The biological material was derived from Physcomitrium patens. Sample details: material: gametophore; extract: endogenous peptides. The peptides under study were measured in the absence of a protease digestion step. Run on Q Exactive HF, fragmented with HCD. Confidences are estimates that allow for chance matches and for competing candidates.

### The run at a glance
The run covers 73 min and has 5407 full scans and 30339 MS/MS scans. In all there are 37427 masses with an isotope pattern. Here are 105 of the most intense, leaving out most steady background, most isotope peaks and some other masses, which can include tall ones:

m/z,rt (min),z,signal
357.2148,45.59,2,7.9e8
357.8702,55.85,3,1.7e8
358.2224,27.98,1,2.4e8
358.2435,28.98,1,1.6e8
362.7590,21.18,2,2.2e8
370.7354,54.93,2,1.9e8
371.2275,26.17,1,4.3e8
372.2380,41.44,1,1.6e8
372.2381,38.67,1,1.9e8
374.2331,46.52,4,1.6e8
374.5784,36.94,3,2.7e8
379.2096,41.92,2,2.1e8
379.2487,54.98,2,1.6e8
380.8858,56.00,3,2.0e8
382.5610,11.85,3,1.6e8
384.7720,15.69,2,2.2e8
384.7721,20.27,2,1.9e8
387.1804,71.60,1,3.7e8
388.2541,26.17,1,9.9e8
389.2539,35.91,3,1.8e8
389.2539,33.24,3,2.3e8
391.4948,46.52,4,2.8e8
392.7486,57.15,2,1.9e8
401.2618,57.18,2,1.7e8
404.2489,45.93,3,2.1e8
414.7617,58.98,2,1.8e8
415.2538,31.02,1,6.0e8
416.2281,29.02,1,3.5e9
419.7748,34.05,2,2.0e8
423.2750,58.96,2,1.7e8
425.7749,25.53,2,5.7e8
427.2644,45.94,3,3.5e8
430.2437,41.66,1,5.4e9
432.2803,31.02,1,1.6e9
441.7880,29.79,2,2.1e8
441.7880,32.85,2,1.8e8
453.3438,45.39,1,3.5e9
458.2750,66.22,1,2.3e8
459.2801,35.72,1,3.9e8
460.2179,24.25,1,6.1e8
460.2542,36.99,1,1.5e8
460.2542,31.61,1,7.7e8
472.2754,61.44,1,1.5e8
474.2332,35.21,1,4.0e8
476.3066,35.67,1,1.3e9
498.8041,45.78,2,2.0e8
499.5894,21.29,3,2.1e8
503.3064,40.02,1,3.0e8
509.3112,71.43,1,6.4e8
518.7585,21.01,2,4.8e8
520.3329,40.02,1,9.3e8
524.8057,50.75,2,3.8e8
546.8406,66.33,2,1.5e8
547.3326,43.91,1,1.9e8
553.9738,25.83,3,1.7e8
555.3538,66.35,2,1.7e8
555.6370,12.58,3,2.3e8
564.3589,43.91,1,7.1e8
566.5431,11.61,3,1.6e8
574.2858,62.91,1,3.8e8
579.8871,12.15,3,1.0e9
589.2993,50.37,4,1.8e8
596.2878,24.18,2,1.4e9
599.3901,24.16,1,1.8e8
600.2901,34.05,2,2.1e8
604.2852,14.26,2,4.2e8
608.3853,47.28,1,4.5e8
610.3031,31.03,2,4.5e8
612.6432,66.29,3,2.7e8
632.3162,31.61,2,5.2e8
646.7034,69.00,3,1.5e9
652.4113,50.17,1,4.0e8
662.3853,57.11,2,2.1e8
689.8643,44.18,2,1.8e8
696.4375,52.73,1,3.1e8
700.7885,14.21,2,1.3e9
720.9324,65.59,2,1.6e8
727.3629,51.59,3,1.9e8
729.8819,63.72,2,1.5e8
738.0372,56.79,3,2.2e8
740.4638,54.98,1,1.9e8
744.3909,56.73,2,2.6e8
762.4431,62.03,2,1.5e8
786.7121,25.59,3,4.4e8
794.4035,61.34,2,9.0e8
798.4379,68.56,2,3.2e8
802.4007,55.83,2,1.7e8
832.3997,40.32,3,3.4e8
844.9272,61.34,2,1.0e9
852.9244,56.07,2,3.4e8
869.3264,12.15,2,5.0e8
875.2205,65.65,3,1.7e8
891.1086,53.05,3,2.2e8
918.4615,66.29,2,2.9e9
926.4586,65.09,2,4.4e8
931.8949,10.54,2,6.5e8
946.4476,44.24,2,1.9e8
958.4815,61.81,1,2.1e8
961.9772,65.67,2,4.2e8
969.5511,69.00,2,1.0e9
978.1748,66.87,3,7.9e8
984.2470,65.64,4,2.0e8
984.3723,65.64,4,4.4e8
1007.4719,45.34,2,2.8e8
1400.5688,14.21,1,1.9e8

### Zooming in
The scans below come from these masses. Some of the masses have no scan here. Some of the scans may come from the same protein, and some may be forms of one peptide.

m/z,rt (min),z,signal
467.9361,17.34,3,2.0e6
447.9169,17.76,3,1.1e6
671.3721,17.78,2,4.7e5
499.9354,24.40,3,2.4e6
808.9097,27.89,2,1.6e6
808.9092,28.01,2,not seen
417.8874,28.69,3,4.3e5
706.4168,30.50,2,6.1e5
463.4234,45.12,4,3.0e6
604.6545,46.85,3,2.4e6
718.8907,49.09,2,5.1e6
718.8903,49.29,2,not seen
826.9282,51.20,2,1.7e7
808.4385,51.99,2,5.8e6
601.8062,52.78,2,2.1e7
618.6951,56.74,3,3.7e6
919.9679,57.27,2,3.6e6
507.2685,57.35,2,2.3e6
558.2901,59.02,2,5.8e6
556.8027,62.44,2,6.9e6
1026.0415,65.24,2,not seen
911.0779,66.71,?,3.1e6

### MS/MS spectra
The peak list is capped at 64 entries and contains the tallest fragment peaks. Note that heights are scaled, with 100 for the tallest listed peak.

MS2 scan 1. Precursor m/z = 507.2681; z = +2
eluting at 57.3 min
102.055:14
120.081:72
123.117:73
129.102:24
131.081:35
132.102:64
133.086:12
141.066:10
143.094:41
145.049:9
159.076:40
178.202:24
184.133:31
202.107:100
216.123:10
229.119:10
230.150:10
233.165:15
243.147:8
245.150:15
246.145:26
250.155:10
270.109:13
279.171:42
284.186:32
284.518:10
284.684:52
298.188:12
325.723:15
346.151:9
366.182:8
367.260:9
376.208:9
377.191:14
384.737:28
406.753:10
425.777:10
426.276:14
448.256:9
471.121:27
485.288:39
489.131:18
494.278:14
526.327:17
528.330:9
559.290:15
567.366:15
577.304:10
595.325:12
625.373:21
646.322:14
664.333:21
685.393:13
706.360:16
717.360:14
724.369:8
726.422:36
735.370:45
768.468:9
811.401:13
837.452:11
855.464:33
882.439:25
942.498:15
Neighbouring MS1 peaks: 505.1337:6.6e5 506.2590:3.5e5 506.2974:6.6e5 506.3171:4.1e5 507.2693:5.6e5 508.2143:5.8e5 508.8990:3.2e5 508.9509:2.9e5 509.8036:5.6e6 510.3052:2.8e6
Ranking:
#1 ASETKFAFL (high)
Marked peaks:
immonium E 102.055
immonium F 120.081
a2 131.081
y1 132.102
b2-H2O 141.066
b2 159.076
b3-H2O 270.109
y2 279.171
internal FAF 366.182
internal TKFA 448.256
internal KFAF 494.278
y5 625.373
b6-H2O 646.322
b6 664.333
b7-H2O 717.360
y6 726.422
b7 735.370
y7-H2O 837.452
y7 855.464
b8 882.439
y8 942.498

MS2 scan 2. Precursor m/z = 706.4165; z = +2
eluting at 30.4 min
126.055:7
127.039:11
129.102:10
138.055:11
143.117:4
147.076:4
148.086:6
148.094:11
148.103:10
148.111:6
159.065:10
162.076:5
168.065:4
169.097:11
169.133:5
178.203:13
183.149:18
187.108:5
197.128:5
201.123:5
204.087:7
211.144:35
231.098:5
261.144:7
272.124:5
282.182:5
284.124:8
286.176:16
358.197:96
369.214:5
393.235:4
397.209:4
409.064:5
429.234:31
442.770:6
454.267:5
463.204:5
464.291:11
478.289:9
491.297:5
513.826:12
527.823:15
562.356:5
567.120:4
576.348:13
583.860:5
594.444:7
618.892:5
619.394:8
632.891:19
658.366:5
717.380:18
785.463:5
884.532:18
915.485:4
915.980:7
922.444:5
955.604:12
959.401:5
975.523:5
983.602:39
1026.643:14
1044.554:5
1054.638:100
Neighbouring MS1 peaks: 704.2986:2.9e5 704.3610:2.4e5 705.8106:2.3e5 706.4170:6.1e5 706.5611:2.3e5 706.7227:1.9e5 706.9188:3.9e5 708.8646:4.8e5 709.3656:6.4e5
Ranking:
#1 TGRATGKIVVAPIE (fairly high)
Marked peaks:
internal AP 169.097
internal PI-CO 183.149
internal PI 211.144
y2 261.144
internal API 282.182
y3 358.197
b8 2+ 393.235
y4 429.234
b9 2+ 442.770
b11 2+ 527.823
b12 2+ 576.348
b13 2+ 632.891
b8 785.463
b9 884.532
a10 955.604
b10 983.602
a11 1026.643
b11 1054.638

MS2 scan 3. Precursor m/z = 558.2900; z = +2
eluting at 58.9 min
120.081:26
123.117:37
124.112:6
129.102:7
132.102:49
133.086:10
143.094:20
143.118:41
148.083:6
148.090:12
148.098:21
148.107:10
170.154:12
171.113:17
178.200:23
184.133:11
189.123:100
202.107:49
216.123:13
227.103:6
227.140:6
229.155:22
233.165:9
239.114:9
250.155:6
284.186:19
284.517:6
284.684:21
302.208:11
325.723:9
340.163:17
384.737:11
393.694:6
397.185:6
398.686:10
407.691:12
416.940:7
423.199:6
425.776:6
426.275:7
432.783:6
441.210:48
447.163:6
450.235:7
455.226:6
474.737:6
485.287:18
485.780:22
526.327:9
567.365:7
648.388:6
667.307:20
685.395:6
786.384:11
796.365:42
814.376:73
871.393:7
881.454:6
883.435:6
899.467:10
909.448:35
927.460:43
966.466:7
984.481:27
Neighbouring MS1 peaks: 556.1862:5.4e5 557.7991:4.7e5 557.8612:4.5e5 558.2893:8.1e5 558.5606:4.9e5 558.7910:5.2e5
Ranking:
#1 TTHTPEFLGL (fairly high)
Marked peaks:
immonium F 120.081
y1 132.102
y2-H2O 171.113
y2 189.123
internal PE 227.103
internal TH 239.114
y3 302.208
b3 340.163
b7-H2O 2+ 398.686
b7 2+ 407.691
b4-H2O 423.199
b4 441.210
b8-H2O 2+ 455.226
b6 667.307
a7 786.384
b7-H2O 796.365
b7 814.376
a8 899.467
b8-H2O 909.448
b8 927.460
b9-H2O 966.466
b9 984.481

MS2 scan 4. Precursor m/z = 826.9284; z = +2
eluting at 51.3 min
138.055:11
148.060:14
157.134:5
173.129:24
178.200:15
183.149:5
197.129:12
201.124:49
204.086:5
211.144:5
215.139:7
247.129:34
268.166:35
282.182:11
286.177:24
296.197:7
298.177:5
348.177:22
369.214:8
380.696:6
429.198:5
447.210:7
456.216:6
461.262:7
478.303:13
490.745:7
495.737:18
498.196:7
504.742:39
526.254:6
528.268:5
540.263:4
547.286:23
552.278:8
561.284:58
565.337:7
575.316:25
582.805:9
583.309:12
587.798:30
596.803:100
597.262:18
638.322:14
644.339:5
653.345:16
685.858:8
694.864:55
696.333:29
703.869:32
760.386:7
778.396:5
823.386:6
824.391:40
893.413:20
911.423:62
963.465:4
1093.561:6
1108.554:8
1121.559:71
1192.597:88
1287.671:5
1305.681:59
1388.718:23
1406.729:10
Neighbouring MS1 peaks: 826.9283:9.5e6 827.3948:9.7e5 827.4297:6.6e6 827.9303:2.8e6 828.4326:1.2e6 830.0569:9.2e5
Ranking:
#1 TDGSHVVQSPIAITVE (high)
Marked peaks:
y1 148.060
internal TV-CO 173.129
internal PI-CO 183.149
internal IT-H2O 197.129
internal TV 201.124
internal PI 211.144
internal IT 215.139
y2 247.129
internal AIT-H2O 268.166
internal PIA 282.182
internal AIT 286.177
internal SPI 298.177
y3 348.177
internal SPIA 369.214
b9-H2O 2+ 447.210
b9 2+ 456.216
y4 461.262
b10-H2O 2+ 495.737
b5 498.196
b10 2+ 504.742
b11-H2O 2+ 552.278
b11 2+ 561.284
b12-H2O 2+ 587.798
b12 2+ 596.803
b6 597.262
b13-H2O 2+ 644.339
b13 2+ 653.345
b14-H2O 2+ 694.864
b7 696.333
b14 2+ 703.869
b8 824.391
b9-H2O 893.413
b9 911.423
a11 1093.561
b11 1121.559
b12 1192.597
b13-H2O 1287.671
b13 1305.681
b14-H2O 1388.718
b14 1406.729

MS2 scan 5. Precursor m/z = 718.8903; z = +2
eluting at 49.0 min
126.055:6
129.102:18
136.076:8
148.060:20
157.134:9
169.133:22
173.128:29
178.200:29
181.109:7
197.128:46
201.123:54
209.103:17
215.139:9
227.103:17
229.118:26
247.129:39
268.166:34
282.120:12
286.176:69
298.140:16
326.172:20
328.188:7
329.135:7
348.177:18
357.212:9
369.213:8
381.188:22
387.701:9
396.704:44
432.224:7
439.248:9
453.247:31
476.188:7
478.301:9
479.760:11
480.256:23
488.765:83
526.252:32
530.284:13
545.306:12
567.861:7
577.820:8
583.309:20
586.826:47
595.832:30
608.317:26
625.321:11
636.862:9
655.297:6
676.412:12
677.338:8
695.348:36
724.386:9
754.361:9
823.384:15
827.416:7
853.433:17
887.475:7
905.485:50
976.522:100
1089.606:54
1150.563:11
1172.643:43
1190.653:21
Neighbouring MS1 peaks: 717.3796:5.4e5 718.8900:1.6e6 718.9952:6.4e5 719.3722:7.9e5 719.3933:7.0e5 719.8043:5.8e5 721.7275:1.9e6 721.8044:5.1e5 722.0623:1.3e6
Against scan 4, this peptide measures about 216.08 Da lighter. The peaks in common include scan 4's y1, y2 and y3. Shifted by that mass: that scan's b5 to 282.120 (b3 here), b6 to 381.188 (b4 here), b7 to 480.256 (b5 here), b8 to 608.317 (b6 here), b9 to 695.348 (b7 here).
Ranking:
#1 GSHVVQSPIAITVE (high)
Marked peaks:
y1 148.060
internal TV-CO 173.128
internal IT-H2O 197.128
internal TV 201.123
internal IT 215.139
y2-H2O 229.118
y2 247.129
internal AIT-H2O 268.166
b3 282.120
internal AIT 286.176
y3 348.177
internal SPIA 369.213
b4 381.188
b8-H2O 2+ 387.701
b8 2+ 396.704
b9 2+ 453.247
b10-H2O 2+ 479.760
b5 480.256
b10 2+ 488.765
b11 2+ 545.306
b12-H2O 2+ 586.826
b12 2+ 595.832
b6 608.317
b7-H2O 677.338
b7 695.348
b9-H2O 887.475
b9 905.485
b10 976.522
b11 1089.606
b12-H2O 1172.643
b12 1190.653

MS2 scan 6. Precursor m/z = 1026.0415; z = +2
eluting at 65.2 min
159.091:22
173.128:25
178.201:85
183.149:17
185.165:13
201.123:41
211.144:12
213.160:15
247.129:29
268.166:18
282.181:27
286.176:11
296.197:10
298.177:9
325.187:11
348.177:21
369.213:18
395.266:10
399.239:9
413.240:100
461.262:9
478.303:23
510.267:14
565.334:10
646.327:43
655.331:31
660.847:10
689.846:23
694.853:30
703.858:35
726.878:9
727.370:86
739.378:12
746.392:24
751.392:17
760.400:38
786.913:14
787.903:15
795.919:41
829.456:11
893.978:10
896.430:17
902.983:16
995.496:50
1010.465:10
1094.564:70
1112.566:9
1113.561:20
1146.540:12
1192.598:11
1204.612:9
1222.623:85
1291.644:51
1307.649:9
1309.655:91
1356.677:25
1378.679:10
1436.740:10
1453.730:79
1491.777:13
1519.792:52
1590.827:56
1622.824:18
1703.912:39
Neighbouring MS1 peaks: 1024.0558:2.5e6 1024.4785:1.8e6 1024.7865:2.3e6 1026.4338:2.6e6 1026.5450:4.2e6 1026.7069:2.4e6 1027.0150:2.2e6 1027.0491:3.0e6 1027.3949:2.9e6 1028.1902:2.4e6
Against scan 4, the neutral mass is about 398.23 Da heavier. The peaks in common include that scan's y2, y3 and y4. Moved by the same mass: that scan's b5 to 896.430 (b8 here), b6 to 995.496 (b9 here), b7 to 1094.564 (b10 here), b8 to 1222.623 (b11 here), b9 to 1309.655 (b12 here).
Ranking:
#1 LVWTDGSHVVQSPIAITVE (high)
Marked peaks:
immonium W 159.091
internal TV-CO 173.128
internal PI-CO 183.149
a2 185.165
internal TV 201.123
internal PI 211.144
b2 213.160
y2 247.129
internal AIT-H2O 268.166
internal PIA 282.181
internal AIT 286.176
internal SPI 298.177
y3 348.177
internal SPIA 369.213
internal PIAI 395.266
b3 399.239
y4 461.262
b12-H2O 2+ 646.327
b12 2+ 655.331
b13-H2O 2+ 694.853
b13 2+ 703.858
b14-H2O 2+ 751.392
b14 2+ 760.400
b15-H2O 2+ 786.913
b15 2+ 795.919
b17-H2O 2+ 893.978
b8 896.430
b17 2+ 902.983
b9 995.496
b10 1094.564
b11-H2O 1204.612
b11 1222.623
b12-H2O 1291.644
b12 1309.655
b14 1519.792
b15 1590.827
b16 1703.912

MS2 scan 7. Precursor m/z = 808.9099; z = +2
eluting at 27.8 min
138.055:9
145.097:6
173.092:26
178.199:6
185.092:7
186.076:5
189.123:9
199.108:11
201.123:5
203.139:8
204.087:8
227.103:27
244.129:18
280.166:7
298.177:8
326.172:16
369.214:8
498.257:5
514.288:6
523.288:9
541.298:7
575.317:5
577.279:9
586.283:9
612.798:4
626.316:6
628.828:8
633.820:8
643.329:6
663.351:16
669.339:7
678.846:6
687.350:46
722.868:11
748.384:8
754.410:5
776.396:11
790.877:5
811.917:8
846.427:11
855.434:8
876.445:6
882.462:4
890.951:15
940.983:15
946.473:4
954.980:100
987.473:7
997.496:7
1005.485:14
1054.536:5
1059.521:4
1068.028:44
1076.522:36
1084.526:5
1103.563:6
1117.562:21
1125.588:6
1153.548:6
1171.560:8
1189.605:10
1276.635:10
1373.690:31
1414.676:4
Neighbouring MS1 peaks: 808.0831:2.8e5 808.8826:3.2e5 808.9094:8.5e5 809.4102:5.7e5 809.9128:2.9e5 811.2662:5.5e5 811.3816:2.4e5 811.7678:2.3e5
Ranking:
#1 TAAPSIAEQKGADSSLA (high)
Marked peaks:
a2 145.097
b2 173.092
y2 203.139
b3 244.129
internal PSI-H2O 280.166
internal PSI 298.177
internal APSI 369.214
internal PSIAE 498.257
b6-H2O 523.288
b6 541.298
internal PSIAEQ 626.316
y14 2+ 687.350
y15 2+ 722.868
y8 748.384
y9 876.445
y10-H2O 987.473
y10 1005.485
y11 1076.522
b12 1125.588
y12 1189.605
y13 1276.635
y14 1373.690
b15 1414.676

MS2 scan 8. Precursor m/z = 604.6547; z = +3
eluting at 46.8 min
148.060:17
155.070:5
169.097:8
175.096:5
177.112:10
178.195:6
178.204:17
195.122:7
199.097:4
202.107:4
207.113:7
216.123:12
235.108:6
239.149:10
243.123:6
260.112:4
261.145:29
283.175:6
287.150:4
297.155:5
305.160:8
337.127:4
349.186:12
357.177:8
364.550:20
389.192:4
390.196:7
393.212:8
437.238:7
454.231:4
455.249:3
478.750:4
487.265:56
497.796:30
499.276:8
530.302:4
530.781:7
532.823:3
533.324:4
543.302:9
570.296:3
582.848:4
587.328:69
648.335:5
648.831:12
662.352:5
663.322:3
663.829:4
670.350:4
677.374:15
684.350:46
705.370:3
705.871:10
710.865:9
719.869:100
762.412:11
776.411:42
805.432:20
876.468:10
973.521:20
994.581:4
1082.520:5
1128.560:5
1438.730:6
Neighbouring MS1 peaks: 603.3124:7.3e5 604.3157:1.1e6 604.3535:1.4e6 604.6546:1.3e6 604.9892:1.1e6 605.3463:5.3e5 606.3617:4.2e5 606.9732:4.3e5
Ranking:
#1 IDKTGADVRGDPAAALLE (fairly high)
Marked peaks:
y1 148.060
y2 261.145
b13 2+ 648.831
b14 2+ 684.350
b15-H2O 2+ 710.865
b15 2+ 719.869
b16 2+ 776.411
b11 1128.560
b15 1438.730

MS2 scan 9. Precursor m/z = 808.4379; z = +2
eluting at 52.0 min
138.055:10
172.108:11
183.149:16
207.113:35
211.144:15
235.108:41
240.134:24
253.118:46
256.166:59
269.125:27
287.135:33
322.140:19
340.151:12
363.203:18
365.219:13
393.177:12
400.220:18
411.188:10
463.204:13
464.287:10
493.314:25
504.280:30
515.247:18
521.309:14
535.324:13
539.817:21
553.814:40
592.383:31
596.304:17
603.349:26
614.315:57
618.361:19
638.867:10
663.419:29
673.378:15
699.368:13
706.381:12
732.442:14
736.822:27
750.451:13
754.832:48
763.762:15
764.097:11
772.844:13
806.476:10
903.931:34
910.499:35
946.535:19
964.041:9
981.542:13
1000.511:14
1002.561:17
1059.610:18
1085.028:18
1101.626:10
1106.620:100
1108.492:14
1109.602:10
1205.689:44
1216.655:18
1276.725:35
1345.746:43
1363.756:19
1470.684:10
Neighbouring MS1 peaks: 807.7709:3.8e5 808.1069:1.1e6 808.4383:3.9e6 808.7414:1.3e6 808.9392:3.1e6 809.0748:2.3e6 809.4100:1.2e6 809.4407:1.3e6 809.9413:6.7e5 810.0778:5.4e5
Ranking:
#1 GTQLDVKPAPVVASFS (high)
Marked peaks:
y2-H2O 235.108
y2 253.118
b3-H2O 269.125
b3 287.135
y3-H2O 322.140
y3 340.151
internal PAPV 365.219
y4-H2O 393.177
b4 400.220
y4 411.188
internal PAPVV 464.287
b10 2+ 504.280
b5 515.247
internal PAPVVA 535.324
b11 2+ 553.814
b6-H2O 596.304
b12 2+ 603.349
b6 614.315
b13 2+ 638.867
b14-H2O 2+ 673.378
y7 706.381
b9 910.499
y10 1002.561
y11 1101.626
b11 1106.620
b12 1205.689
y12 1216.655
b13 1276.725
b14-H2O 1345.746
b14 1363.756

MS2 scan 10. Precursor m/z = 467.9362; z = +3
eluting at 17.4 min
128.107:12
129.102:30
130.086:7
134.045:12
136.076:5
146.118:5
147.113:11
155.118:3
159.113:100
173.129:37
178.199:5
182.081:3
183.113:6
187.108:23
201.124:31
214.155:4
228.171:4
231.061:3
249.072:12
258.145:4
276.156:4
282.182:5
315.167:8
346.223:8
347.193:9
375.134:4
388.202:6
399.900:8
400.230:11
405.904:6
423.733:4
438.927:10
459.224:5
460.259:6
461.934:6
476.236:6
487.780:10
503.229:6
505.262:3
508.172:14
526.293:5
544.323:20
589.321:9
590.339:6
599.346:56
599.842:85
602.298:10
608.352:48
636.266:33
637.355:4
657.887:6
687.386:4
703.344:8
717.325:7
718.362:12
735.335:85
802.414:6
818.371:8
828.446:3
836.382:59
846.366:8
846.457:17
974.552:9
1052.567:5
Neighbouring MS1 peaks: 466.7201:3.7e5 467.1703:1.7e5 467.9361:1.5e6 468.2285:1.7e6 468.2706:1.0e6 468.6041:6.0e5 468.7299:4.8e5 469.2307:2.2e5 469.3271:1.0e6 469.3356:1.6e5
Ranking:
#1 SVQLKKELEAEK (high)
Marked peaks:
y1-H2O 129.102
y1-NH3 130.086
y1 147.113
a2 159.113
b2 187.108
y2-H2O 258.145
y2 276.156
b3 315.167
y3 347.193
y10 3+ 405.904
y7 2+ 423.733
y11 3+ 438.927
precursor-H2O 3+ 461.934
y4 476.236
y8 2+ 487.780
y9 2+ 544.323
y5 589.321
y10-H2O 2+ 599.346
y10-NH3 2+ 599.842
y10 2+ 608.352
y11 2+ 657.887
y6 718.362
y7-H2O 828.446
y7 846.457
y8 974.552

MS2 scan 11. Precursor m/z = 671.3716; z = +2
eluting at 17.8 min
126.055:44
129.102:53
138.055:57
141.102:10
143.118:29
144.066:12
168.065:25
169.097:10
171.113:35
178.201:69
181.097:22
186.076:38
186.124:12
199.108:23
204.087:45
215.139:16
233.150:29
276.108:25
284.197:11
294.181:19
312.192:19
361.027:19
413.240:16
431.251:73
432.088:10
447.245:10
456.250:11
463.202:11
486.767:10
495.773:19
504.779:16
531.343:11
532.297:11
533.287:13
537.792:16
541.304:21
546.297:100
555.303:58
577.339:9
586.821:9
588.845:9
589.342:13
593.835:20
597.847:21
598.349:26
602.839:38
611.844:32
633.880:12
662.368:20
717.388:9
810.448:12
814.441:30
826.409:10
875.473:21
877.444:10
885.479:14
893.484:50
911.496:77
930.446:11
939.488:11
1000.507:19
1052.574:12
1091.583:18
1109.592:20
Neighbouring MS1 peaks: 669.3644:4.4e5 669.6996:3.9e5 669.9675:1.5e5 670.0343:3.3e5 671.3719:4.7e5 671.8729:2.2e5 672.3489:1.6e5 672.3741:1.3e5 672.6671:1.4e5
Ranking:
#1 AVLKHSSSTPTLT (high)
Marked peaks:
a2 143.118
b2 171.113
internal TP-H2O 181.097
internal TP 199.108
y2-H2O 215.139
y2 233.150
b3 284.197
internal PTL-H2O 294.181
internal PTL 312.192
y4-H2O 413.240
y4 431.251
b9-H2O 2+ 447.245
b9 2+ 456.250
b10-H2O 2+ 495.773
b10 2+ 504.779
b5-H2O 531.343
y5 532.297
b11-H2O 2+ 546.297
b11 2+ 555.303
b12-H2O 2+ 602.839
b12 2+ 611.844
precursor-H2O 2+ 662.368
b8 810.448
b9-H2O 893.484
b9 911.496
y9 930.446
b11-H2O 1091.583
b11 1109.592

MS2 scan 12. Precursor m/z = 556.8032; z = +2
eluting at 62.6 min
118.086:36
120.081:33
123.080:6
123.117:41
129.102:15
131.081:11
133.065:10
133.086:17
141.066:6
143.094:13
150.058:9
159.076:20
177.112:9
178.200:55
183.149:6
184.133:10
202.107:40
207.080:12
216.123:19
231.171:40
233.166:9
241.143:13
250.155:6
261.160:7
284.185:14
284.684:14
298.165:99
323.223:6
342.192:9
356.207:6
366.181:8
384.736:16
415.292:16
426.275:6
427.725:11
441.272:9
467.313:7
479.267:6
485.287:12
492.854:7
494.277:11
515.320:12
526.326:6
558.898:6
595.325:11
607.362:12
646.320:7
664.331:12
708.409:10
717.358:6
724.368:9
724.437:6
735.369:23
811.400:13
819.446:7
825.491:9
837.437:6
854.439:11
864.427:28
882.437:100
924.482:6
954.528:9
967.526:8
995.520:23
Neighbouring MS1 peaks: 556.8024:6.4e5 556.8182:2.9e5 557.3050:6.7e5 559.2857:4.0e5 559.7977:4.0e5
Relative to scan 1, this peptide measures about 99.07 Da heavier. Recurring here: that scan's b2, b6, b7 and b8. Shifted by that mass: scan 1's y1 to 231.171 (y2 here), y5 to 724.437 (y6 here), y6 to 825.491 (y7 here), y7 to 954.528 (y8 here).
Ranking:
#1 ASETKFAFLV (high)
Marked peaks:
y1 118.086
immonium F 120.081
a2 131.081
b2-H2O 141.066
b2 159.076
y2 231.171
internal FAF 366.181
internal FAFL 479.267
internal KFAF 494.277
b6-H2O 646.320
b6 664.331
b7-H2O 717.358
y6 724.437
b7 735.369
y7 825.491
a8 854.439
b8-H2O 864.427
b8 882.437
y8 954.528
a9 967.526
b9 995.520

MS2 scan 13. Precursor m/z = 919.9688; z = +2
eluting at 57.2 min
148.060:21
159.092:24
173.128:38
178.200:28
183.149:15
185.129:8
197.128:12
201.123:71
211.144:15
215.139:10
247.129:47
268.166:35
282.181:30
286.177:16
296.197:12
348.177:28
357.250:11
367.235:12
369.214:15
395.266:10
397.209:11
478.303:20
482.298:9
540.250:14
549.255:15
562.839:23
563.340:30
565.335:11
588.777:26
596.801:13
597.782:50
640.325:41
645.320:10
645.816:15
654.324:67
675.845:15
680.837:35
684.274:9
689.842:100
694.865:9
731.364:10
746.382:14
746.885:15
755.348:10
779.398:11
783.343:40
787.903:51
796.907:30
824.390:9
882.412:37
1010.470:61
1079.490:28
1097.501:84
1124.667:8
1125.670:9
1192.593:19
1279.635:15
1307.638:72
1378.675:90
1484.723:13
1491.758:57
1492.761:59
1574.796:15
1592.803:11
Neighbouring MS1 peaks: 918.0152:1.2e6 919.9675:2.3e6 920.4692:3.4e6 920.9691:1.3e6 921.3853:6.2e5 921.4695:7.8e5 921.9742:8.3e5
Compared with scan 4, the neutral mass is about 186.08 Da heavier. Shared peaks include that scan's y1, y2 and y3. Shifted by that mass: that scan's b5 to 684.274 (b6 here), b6 to 783.343 (b7 here), b7 to 882.412 (b8 here), b8 to 1010.470 (b9 here), b9 to 1097.501 (b10 here).
Ranking:
#1 WTDGSHVVQSPIAITVE (high)
Marked peaks:
y1 148.060
immonium W 159.092
internal TV-CO 173.128
internal PI-CO 183.149
internal IA 185.129
internal IT-H2O 197.128
internal TV 201.123
internal PI 211.144
internal IT 215.139
y2 247.129
internal AIT-H2O 268.166
internal PIA 282.181
internal AIT 286.177
y3 348.177
internal SPIA 369.214
internal PIAI 395.266
b10-H2O 2+ 540.250
b10 2+ 549.255
b11-H2O 2+ 588.777
b11 2+ 597.782
b12-H2O 2+ 645.320
b12-NH3 2+ 645.816
b12 2+ 654.324
b13-H2O 2+ 680.837
b6 684.274
b13 2+ 689.842
b14 2+ 746.382
b14 2+ M+1 746.885
a7 755.348
b7 783.343
b15-H2O 2+ 787.903
b15 2+ 796.907
b8 882.412
b9 1010.470
b10-H2O 1079.490
b10 1097.501
b12 1307.638
b13 1378.675
b14 1491.758
b14 M+1 1492.761
b15-H2O 1574.796
b15 1592.803

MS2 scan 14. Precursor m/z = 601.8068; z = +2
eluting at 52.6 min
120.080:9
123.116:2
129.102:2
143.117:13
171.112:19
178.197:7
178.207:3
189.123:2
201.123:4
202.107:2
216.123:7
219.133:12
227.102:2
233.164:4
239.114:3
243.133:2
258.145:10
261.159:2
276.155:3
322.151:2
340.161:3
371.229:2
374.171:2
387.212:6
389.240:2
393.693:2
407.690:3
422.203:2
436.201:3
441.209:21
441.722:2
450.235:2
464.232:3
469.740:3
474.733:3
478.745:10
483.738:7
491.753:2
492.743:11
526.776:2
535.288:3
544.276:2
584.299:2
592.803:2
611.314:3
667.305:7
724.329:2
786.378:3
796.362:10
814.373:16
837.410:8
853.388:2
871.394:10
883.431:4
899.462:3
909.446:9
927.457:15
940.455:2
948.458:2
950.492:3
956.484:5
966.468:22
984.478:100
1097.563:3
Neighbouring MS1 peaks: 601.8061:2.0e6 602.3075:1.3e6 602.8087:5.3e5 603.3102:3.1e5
Relative to scan 3, this peptide measures about 87.03 Da heavier. Shared peaks include that scan's b3, b4, b6, b7, b7 2+, b8 and b9. Shifted by that mass: scan 3's y1 to 219.133 (y2 here), y2 to 276.155 (y3 here), y3 to 389.240 (y4 here).
Ranking:
#1 TTHTPEFLGLS (high)
Marked peaks:
immonium F 120.080
internal LG-CO 143.117
internal LG 171.112
y2-H2O 201.123
y2 219.133
internal PE 227.102
internal FL-CO 233.164
internal TH 239.114
y3-H2O 258.145
internal FL 261.159
y3 276.155
b3-H2O 322.151
b3 340.161
y4-H2O 371.229
internal PEF 374.171
y4 389.240
b7 2+ 407.690
b4 441.209
b8 2+ 464.232
b9-H2O 2+ 483.738
y9-H2O 2+ 491.753
b9 2+ 492.743
internal PEFLG 544.276
precursor-H2O 2+ 592.803
b6 667.305
a7 786.378
b7-H2O 796.362
b7 814.373
a8 899.462
b8-H2O 909.446
b8 927.457
a9 956.484
b9-H2O 966.468
b9 984.478
b10 1097.563

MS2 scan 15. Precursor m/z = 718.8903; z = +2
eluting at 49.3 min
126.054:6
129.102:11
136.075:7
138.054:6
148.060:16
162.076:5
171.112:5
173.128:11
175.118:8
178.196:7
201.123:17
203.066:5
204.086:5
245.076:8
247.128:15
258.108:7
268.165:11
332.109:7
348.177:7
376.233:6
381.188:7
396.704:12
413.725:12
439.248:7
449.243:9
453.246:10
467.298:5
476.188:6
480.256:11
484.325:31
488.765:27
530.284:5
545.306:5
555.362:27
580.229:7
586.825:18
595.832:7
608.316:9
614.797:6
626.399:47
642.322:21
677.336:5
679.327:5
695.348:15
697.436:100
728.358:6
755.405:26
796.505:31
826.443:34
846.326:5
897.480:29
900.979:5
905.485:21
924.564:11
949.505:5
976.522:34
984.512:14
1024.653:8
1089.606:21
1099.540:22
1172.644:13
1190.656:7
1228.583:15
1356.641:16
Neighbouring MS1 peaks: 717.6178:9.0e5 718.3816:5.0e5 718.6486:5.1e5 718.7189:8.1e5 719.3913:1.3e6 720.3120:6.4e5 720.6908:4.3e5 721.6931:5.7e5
Same precursor as scan 5 and at about the same time. Recurring here: that scan's b10 2+, b11, b11 2+, b12, b12 2+, y1, y2 and y3.
Ranking:
#1 GSHVVQSPIAITVE (high)
Marked peaks:
y1 148.060
y2 247.128
y3 348.177
b4 381.188
b8 2+ 396.704
b9 2+ 453.246
b5 480.256
b10 2+ 488.765
b11 2+ 545.306
b12-H2O 2+ 586.825
b12 2+ 595.832
b6 608.316
b7-H2O 677.336
b7 695.348
b9 905.485
b10 976.522
b11 1089.606
b12-H2O 1172.644
b12 1190.656
Probable second peptide in the scan: RAGELDIAASDEQVAAAPLVR, 3+, precursor 718.05. Ions: y1 175.118, y4 484.325, y5 555.362, y6 626.399, b6 642.322, y7 697.436, b7 755.405, y8 796.505, b8 826.443, b9 897.480, y9 924.564, b10 984.512, b11 1099.540, b12 1228.583, b13 1356.641

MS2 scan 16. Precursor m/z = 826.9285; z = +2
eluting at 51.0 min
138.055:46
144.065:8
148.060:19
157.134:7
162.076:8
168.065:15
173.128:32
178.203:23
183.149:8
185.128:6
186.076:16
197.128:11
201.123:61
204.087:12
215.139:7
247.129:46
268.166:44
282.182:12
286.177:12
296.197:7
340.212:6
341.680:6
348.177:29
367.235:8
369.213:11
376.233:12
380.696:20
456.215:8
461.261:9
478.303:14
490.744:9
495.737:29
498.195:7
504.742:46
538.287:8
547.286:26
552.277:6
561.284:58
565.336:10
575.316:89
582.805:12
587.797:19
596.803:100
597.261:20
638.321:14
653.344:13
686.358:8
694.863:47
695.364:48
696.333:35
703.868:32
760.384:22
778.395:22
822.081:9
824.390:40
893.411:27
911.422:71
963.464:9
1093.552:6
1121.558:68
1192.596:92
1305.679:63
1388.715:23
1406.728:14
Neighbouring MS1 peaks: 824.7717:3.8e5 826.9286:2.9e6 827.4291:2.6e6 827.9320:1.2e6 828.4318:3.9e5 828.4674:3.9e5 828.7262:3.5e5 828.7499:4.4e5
Same precursor as scan 4 and at about the same time. The peaks in common include scan 4's b13, b13 2+, b14, b14 2+, y1, y2, y3 and y4.
Ranking:
#1 TDGSHVVQSPIAITVE (high)
Marked peaks:
y1 148.060
internal IA-CO 157.134
internal TV-CO 173.128
internal IA 185.128
internal IT-H2O 197.128
internal TV 201.123
internal IT 215.139
y2 247.129
internal AIT-H2O 268.166
internal PIA 282.182
internal AIT 286.177
y3 348.177
internal SPIA 369.213
b9 2+ 456.215
y4 461.261
b10-H2O 2+ 495.737
b5 498.195
b10 2+ 504.742
b11-H2O 2+ 552.277
b11 2+ 561.284
b12-H2O 2+ 587.797
b12 2+ 596.803
b6 597.261
b13 2+ 653.344
b14-H2O 2+ 694.863
b14-H2O 2+ M+1 695.364
b7 696.333
b14 2+ 703.868
b8 824.390
b9-H2O 893.411
b9 911.422
b11 1121.558
b12 1192.596
b13 1305.679
b14-H2O 1388.715
b14 1406.728

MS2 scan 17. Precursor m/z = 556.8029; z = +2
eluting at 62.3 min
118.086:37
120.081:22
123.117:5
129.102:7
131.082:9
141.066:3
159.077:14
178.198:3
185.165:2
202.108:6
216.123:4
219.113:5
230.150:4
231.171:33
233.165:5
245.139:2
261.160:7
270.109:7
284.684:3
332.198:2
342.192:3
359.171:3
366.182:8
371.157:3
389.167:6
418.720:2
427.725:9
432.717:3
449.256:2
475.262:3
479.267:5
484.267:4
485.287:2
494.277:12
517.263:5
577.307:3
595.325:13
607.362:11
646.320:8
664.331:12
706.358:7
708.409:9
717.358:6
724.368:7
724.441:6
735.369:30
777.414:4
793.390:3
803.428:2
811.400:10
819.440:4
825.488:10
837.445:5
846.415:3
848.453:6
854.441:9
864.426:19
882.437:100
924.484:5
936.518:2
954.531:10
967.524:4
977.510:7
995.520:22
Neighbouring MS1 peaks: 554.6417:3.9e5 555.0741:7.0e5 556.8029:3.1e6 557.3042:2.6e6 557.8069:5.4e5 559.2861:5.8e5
The same precursor as scan 12 and at about the same time. The peaks in common include scan 12's b7, b8, b9, y1, y2, y6, y7 and y8.
Ranking:
#1 ASETKFAFLV (high)
Marked peaks:
y1 118.086
immonium F 120.081
a2 131.082
b2-H2O 141.066
b2 159.077
internal FA 219.113
internal TK 230.150
y2 231.171
internal FL-CO 233.165
internal FL 261.160
b3-H2O 270.109
internal AFL 332.198
internal FAF 366.182
b4-H2O 371.157
b4 389.167
b8-H2O 2+ 432.717
internal FAFL 479.267
internal KFAF 494.277
b5 517.263
b6-H2O 646.320
b6 664.331
b7-H2O 717.358
y6 724.441
b7 735.369
y7 825.488
a8 854.441
b8-H2O 864.426
b8 882.437
y8-H2O 936.518
y8 954.531
a9 967.524
b9-H2O 977.510
b9 995.520

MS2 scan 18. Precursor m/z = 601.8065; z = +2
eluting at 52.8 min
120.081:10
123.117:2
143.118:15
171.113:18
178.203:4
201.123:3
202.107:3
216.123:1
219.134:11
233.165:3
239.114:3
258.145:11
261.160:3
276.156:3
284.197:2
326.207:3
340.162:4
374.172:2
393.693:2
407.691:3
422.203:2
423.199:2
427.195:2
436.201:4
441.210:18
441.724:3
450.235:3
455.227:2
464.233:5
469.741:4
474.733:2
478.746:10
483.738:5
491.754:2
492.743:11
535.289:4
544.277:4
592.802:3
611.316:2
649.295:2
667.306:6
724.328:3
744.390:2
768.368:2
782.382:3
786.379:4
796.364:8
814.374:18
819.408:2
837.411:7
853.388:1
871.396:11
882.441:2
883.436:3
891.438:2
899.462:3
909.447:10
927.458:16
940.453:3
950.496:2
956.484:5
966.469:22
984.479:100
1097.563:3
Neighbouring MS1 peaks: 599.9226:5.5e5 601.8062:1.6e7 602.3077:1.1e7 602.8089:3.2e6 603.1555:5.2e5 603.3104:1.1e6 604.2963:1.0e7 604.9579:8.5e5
Same precursor as scan 14 and at about the same time. Recurring here: that scan's b7 2+, b8, b8 2+, b9, b9 2+, b10, y2 and y3.
Ranking:
#1 TTHTPEFLGLS (high)
Marked peaks:
immonium F 120.081
internal LG-CO 143.118
internal LG 171.113
y2-H2O 201.123
y2 219.134
internal FL-CO 233.165
internal TH 239.114
y3-H2O 258.145
internal FL 261.160
y3 276.156
internal LGL 284.197
b3 340.162
internal PEF 374.172
b7 2+ 407.691
b4-H2O 423.199
b4 441.210
b8-H2O 2+ 455.227
b8 2+ 464.233
b9-H2O 2+ 483.738
y9-H2O 2+ 491.754
b9 2+ 492.743
internal PEFLG 544.277
precursor-H2O 2+ 592.802
b6-H2O 649.295
b6 667.306
y7-H2O 744.390
a7 786.379
b7-H2O 796.364
b7 814.374
a8 899.462
b8-H2O 909.447
b8 927.458
a9 956.484
b9-H2O 966.469
b9 984.479
b10 1097.563

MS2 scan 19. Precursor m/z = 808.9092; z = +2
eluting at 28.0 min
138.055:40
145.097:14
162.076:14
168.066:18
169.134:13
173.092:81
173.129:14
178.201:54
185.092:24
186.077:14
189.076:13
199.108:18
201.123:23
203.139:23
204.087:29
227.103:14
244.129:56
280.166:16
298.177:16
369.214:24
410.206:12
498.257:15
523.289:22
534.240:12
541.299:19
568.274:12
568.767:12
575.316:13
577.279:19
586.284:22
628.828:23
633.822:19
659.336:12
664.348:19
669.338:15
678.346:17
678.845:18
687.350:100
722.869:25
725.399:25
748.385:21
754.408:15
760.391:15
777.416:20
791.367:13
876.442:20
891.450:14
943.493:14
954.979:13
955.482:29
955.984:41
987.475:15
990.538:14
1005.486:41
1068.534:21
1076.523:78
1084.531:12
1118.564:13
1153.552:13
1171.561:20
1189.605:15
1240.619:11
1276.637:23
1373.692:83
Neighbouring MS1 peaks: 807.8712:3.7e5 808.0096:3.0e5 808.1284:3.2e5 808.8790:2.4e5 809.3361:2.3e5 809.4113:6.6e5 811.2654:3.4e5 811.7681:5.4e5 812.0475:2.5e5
Same precursor as scan 7 and at about the same time. The peaks in common include scan 7's y9, y10, y11, y12, y13, y14, y14 2+ and y15 2+.
Ranking:
#1 TAAPSIAEQKGADSSLA (high)
Marked peaks:
a2 145.097
b2 173.092
internal SI-CO 173.129
internal PS 185.092
internal SI 201.123
y2 203.139
b3 244.129
internal PSI-H2O 280.166
internal PSI 298.177
internal APSI 369.214
b5-H2O 410.206
internal PSIAE 498.257
b6-H2O 523.289
b6 541.299
y14-H2O 2+ 678.346
y14-H2O 2+ M+1 678.845
y14 2+ 687.350
y15 2+ 722.869
y8 748.385
y9 876.442
y10-H2O 987.475
y10 1005.486
y11 1076.523
y12 1189.605
b13 1240.619
y13 1276.637
y14 1373.692

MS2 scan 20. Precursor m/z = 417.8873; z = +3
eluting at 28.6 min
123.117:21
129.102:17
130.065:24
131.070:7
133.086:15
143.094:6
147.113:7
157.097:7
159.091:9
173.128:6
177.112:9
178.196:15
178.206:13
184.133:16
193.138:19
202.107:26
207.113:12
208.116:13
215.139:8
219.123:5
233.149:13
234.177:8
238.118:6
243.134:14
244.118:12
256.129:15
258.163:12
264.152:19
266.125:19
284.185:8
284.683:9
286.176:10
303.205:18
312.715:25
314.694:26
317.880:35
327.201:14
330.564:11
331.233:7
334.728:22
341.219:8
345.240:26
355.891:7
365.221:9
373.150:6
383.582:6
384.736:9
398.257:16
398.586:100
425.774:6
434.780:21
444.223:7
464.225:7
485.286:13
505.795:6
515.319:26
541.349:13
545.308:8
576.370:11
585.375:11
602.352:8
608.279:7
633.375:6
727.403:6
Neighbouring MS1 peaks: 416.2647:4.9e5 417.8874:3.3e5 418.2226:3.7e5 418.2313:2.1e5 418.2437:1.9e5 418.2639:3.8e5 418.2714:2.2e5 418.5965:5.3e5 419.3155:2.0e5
Ranking:
#1 GAHPTWSPSAIK (fairly high)
Marked peaks:
y1-H2O 129.102
y1 147.113
immonium W 159.091
y5 2+ 258.163
b3 266.125
y3 331.233
b5 464.225
y5 515.319
y6 602.352

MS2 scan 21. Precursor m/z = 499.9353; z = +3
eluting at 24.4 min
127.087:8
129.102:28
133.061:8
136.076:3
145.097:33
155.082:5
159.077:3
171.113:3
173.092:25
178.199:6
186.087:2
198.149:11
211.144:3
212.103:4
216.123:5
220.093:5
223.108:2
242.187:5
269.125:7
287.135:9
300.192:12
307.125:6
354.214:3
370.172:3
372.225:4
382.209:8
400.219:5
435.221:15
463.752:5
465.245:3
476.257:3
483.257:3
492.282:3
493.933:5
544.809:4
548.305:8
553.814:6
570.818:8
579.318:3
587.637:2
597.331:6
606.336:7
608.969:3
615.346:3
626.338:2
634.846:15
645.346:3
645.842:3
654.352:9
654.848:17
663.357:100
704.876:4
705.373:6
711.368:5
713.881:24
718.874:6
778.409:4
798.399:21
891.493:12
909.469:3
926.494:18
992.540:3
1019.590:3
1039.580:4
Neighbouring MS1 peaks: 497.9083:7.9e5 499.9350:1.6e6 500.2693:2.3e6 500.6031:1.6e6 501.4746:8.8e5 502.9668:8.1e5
Ranking:
#1 ATGGATIKSYIKSSN (high)
Marked peaks:
y1 133.061
immonium Y 136.076
a2 145.097
b2-H2O 155.082
internal TG 159.077
b2 173.092
internal GGA 186.087
b3-H2O 212.103
y2 220.093
internal IK 242.187
b4-H2O 269.125
b4 287.135
y3 307.125
y4 435.221
y8 2+ 463.752
y14 3+ 476.257
internal IKSY 492.282
precursor-H2O 3+ 493.933
y5 548.305
y10 2+ 570.818
y11-H2O 2+ 597.331
y11 2+ 606.336
y12-NH3 2+ 626.338
y12 2+ 634.846
y13-H2O 2+ 654.352
y13-NH3 2+ 654.848
y13 2+ 663.357
y14-H2O 2+ 704.876
y14-NH3 2+ 705.373
y6 711.368
y14 2+ 713.881
y7 798.399
y8-NH3 909.469
y8 926.494
y9 1039.580

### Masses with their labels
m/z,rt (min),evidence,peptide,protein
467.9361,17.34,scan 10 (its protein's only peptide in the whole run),SVQLKKELEAEK,26S proteasome complex subunit SEM1 (A0A2K1ISW0) (rests on one peptide)
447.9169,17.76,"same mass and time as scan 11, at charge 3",AVLKHSSSTPTLT,Subtilisin-like protease (A0A2K1J0K0)
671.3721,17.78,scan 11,AVLKHSSSTPTLT,Subtilisin-like protease (A0A2K1J0K0)
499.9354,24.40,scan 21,ATGGATIKSYIKSSN,Subtilisin-like protease (A0A2K1J0K0)
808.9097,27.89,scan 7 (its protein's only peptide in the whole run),TAAPSIAEQKGADSSLA,phosphoserine transaminase (A0A2K1K3B7) (rests on one peptide)
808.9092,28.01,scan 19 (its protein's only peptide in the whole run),TAAPSIAEQKGADSSLA,phosphoserine transaminase (A0A2K1K3B7) (rests on one peptide)
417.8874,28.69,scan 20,GAHPTWSPSAIK,Subtilisin-like protease (A0A2K1J0K0)
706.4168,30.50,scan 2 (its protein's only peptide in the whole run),TGRATGKIVVAPIE,Enoyl reductase (ER) domain-containing protein (A0A2K1KCY1) (rests on one peptide)
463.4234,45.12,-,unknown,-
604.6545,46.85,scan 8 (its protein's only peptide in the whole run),IDKTGADVRGDPAAALLE,Lon proteolytic domain-containing protein (A0A2K1JGT1) (rests on one peptide)
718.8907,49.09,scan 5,GSHVVQSPIAITVE,Subtilisin-like protease (A0A2K1J0K0)
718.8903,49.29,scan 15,GSHVVQSPIAITVE,Subtilisin-like protease (A0A2K1J0K0)
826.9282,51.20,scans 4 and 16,TDGSHVVQSPIAITVE,Subtilisin-like protease (A0A2K1J0K0)
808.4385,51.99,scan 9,GTQLDVKPAPVVASFS,Subtilisin-like protease (A0A2K1J0K0)
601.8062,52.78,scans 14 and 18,TTHTPEFLGLS,Subtilisin-like protease (A0A2K1J0K0)
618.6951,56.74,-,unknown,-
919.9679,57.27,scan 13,WTDGSHVVQSPIAITVE,Subtilisin-like protease (A0A2K1J0K0)
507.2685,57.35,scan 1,ASETKFAFL,Subtilisin-like protease (A0A2K1J0K0)
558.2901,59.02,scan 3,TTHTPEFLGL,Subtilisin-like protease (A0A2K1J0K0)
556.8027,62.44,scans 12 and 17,ASETKFAFLV,Subtilisin-like protease (A0A2K1J0K0)
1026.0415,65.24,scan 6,LVWTDGSHVVQSPIAITVE,Subtilisin-like protease (A0A2K1J0K0)
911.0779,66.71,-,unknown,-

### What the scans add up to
- Scans 1, 3, 4, 5, 6, 9, 11, 12, 13, 14, 15, 16, 17, 18, 20 and 21: 12 peptides of Subtilisin-like protease (LOC112295146, A0A2K1J0K0). These scans cover residues 118-128, 463-477, 487-502, 569-580, 676-688 and 752-778 of its 778 residues.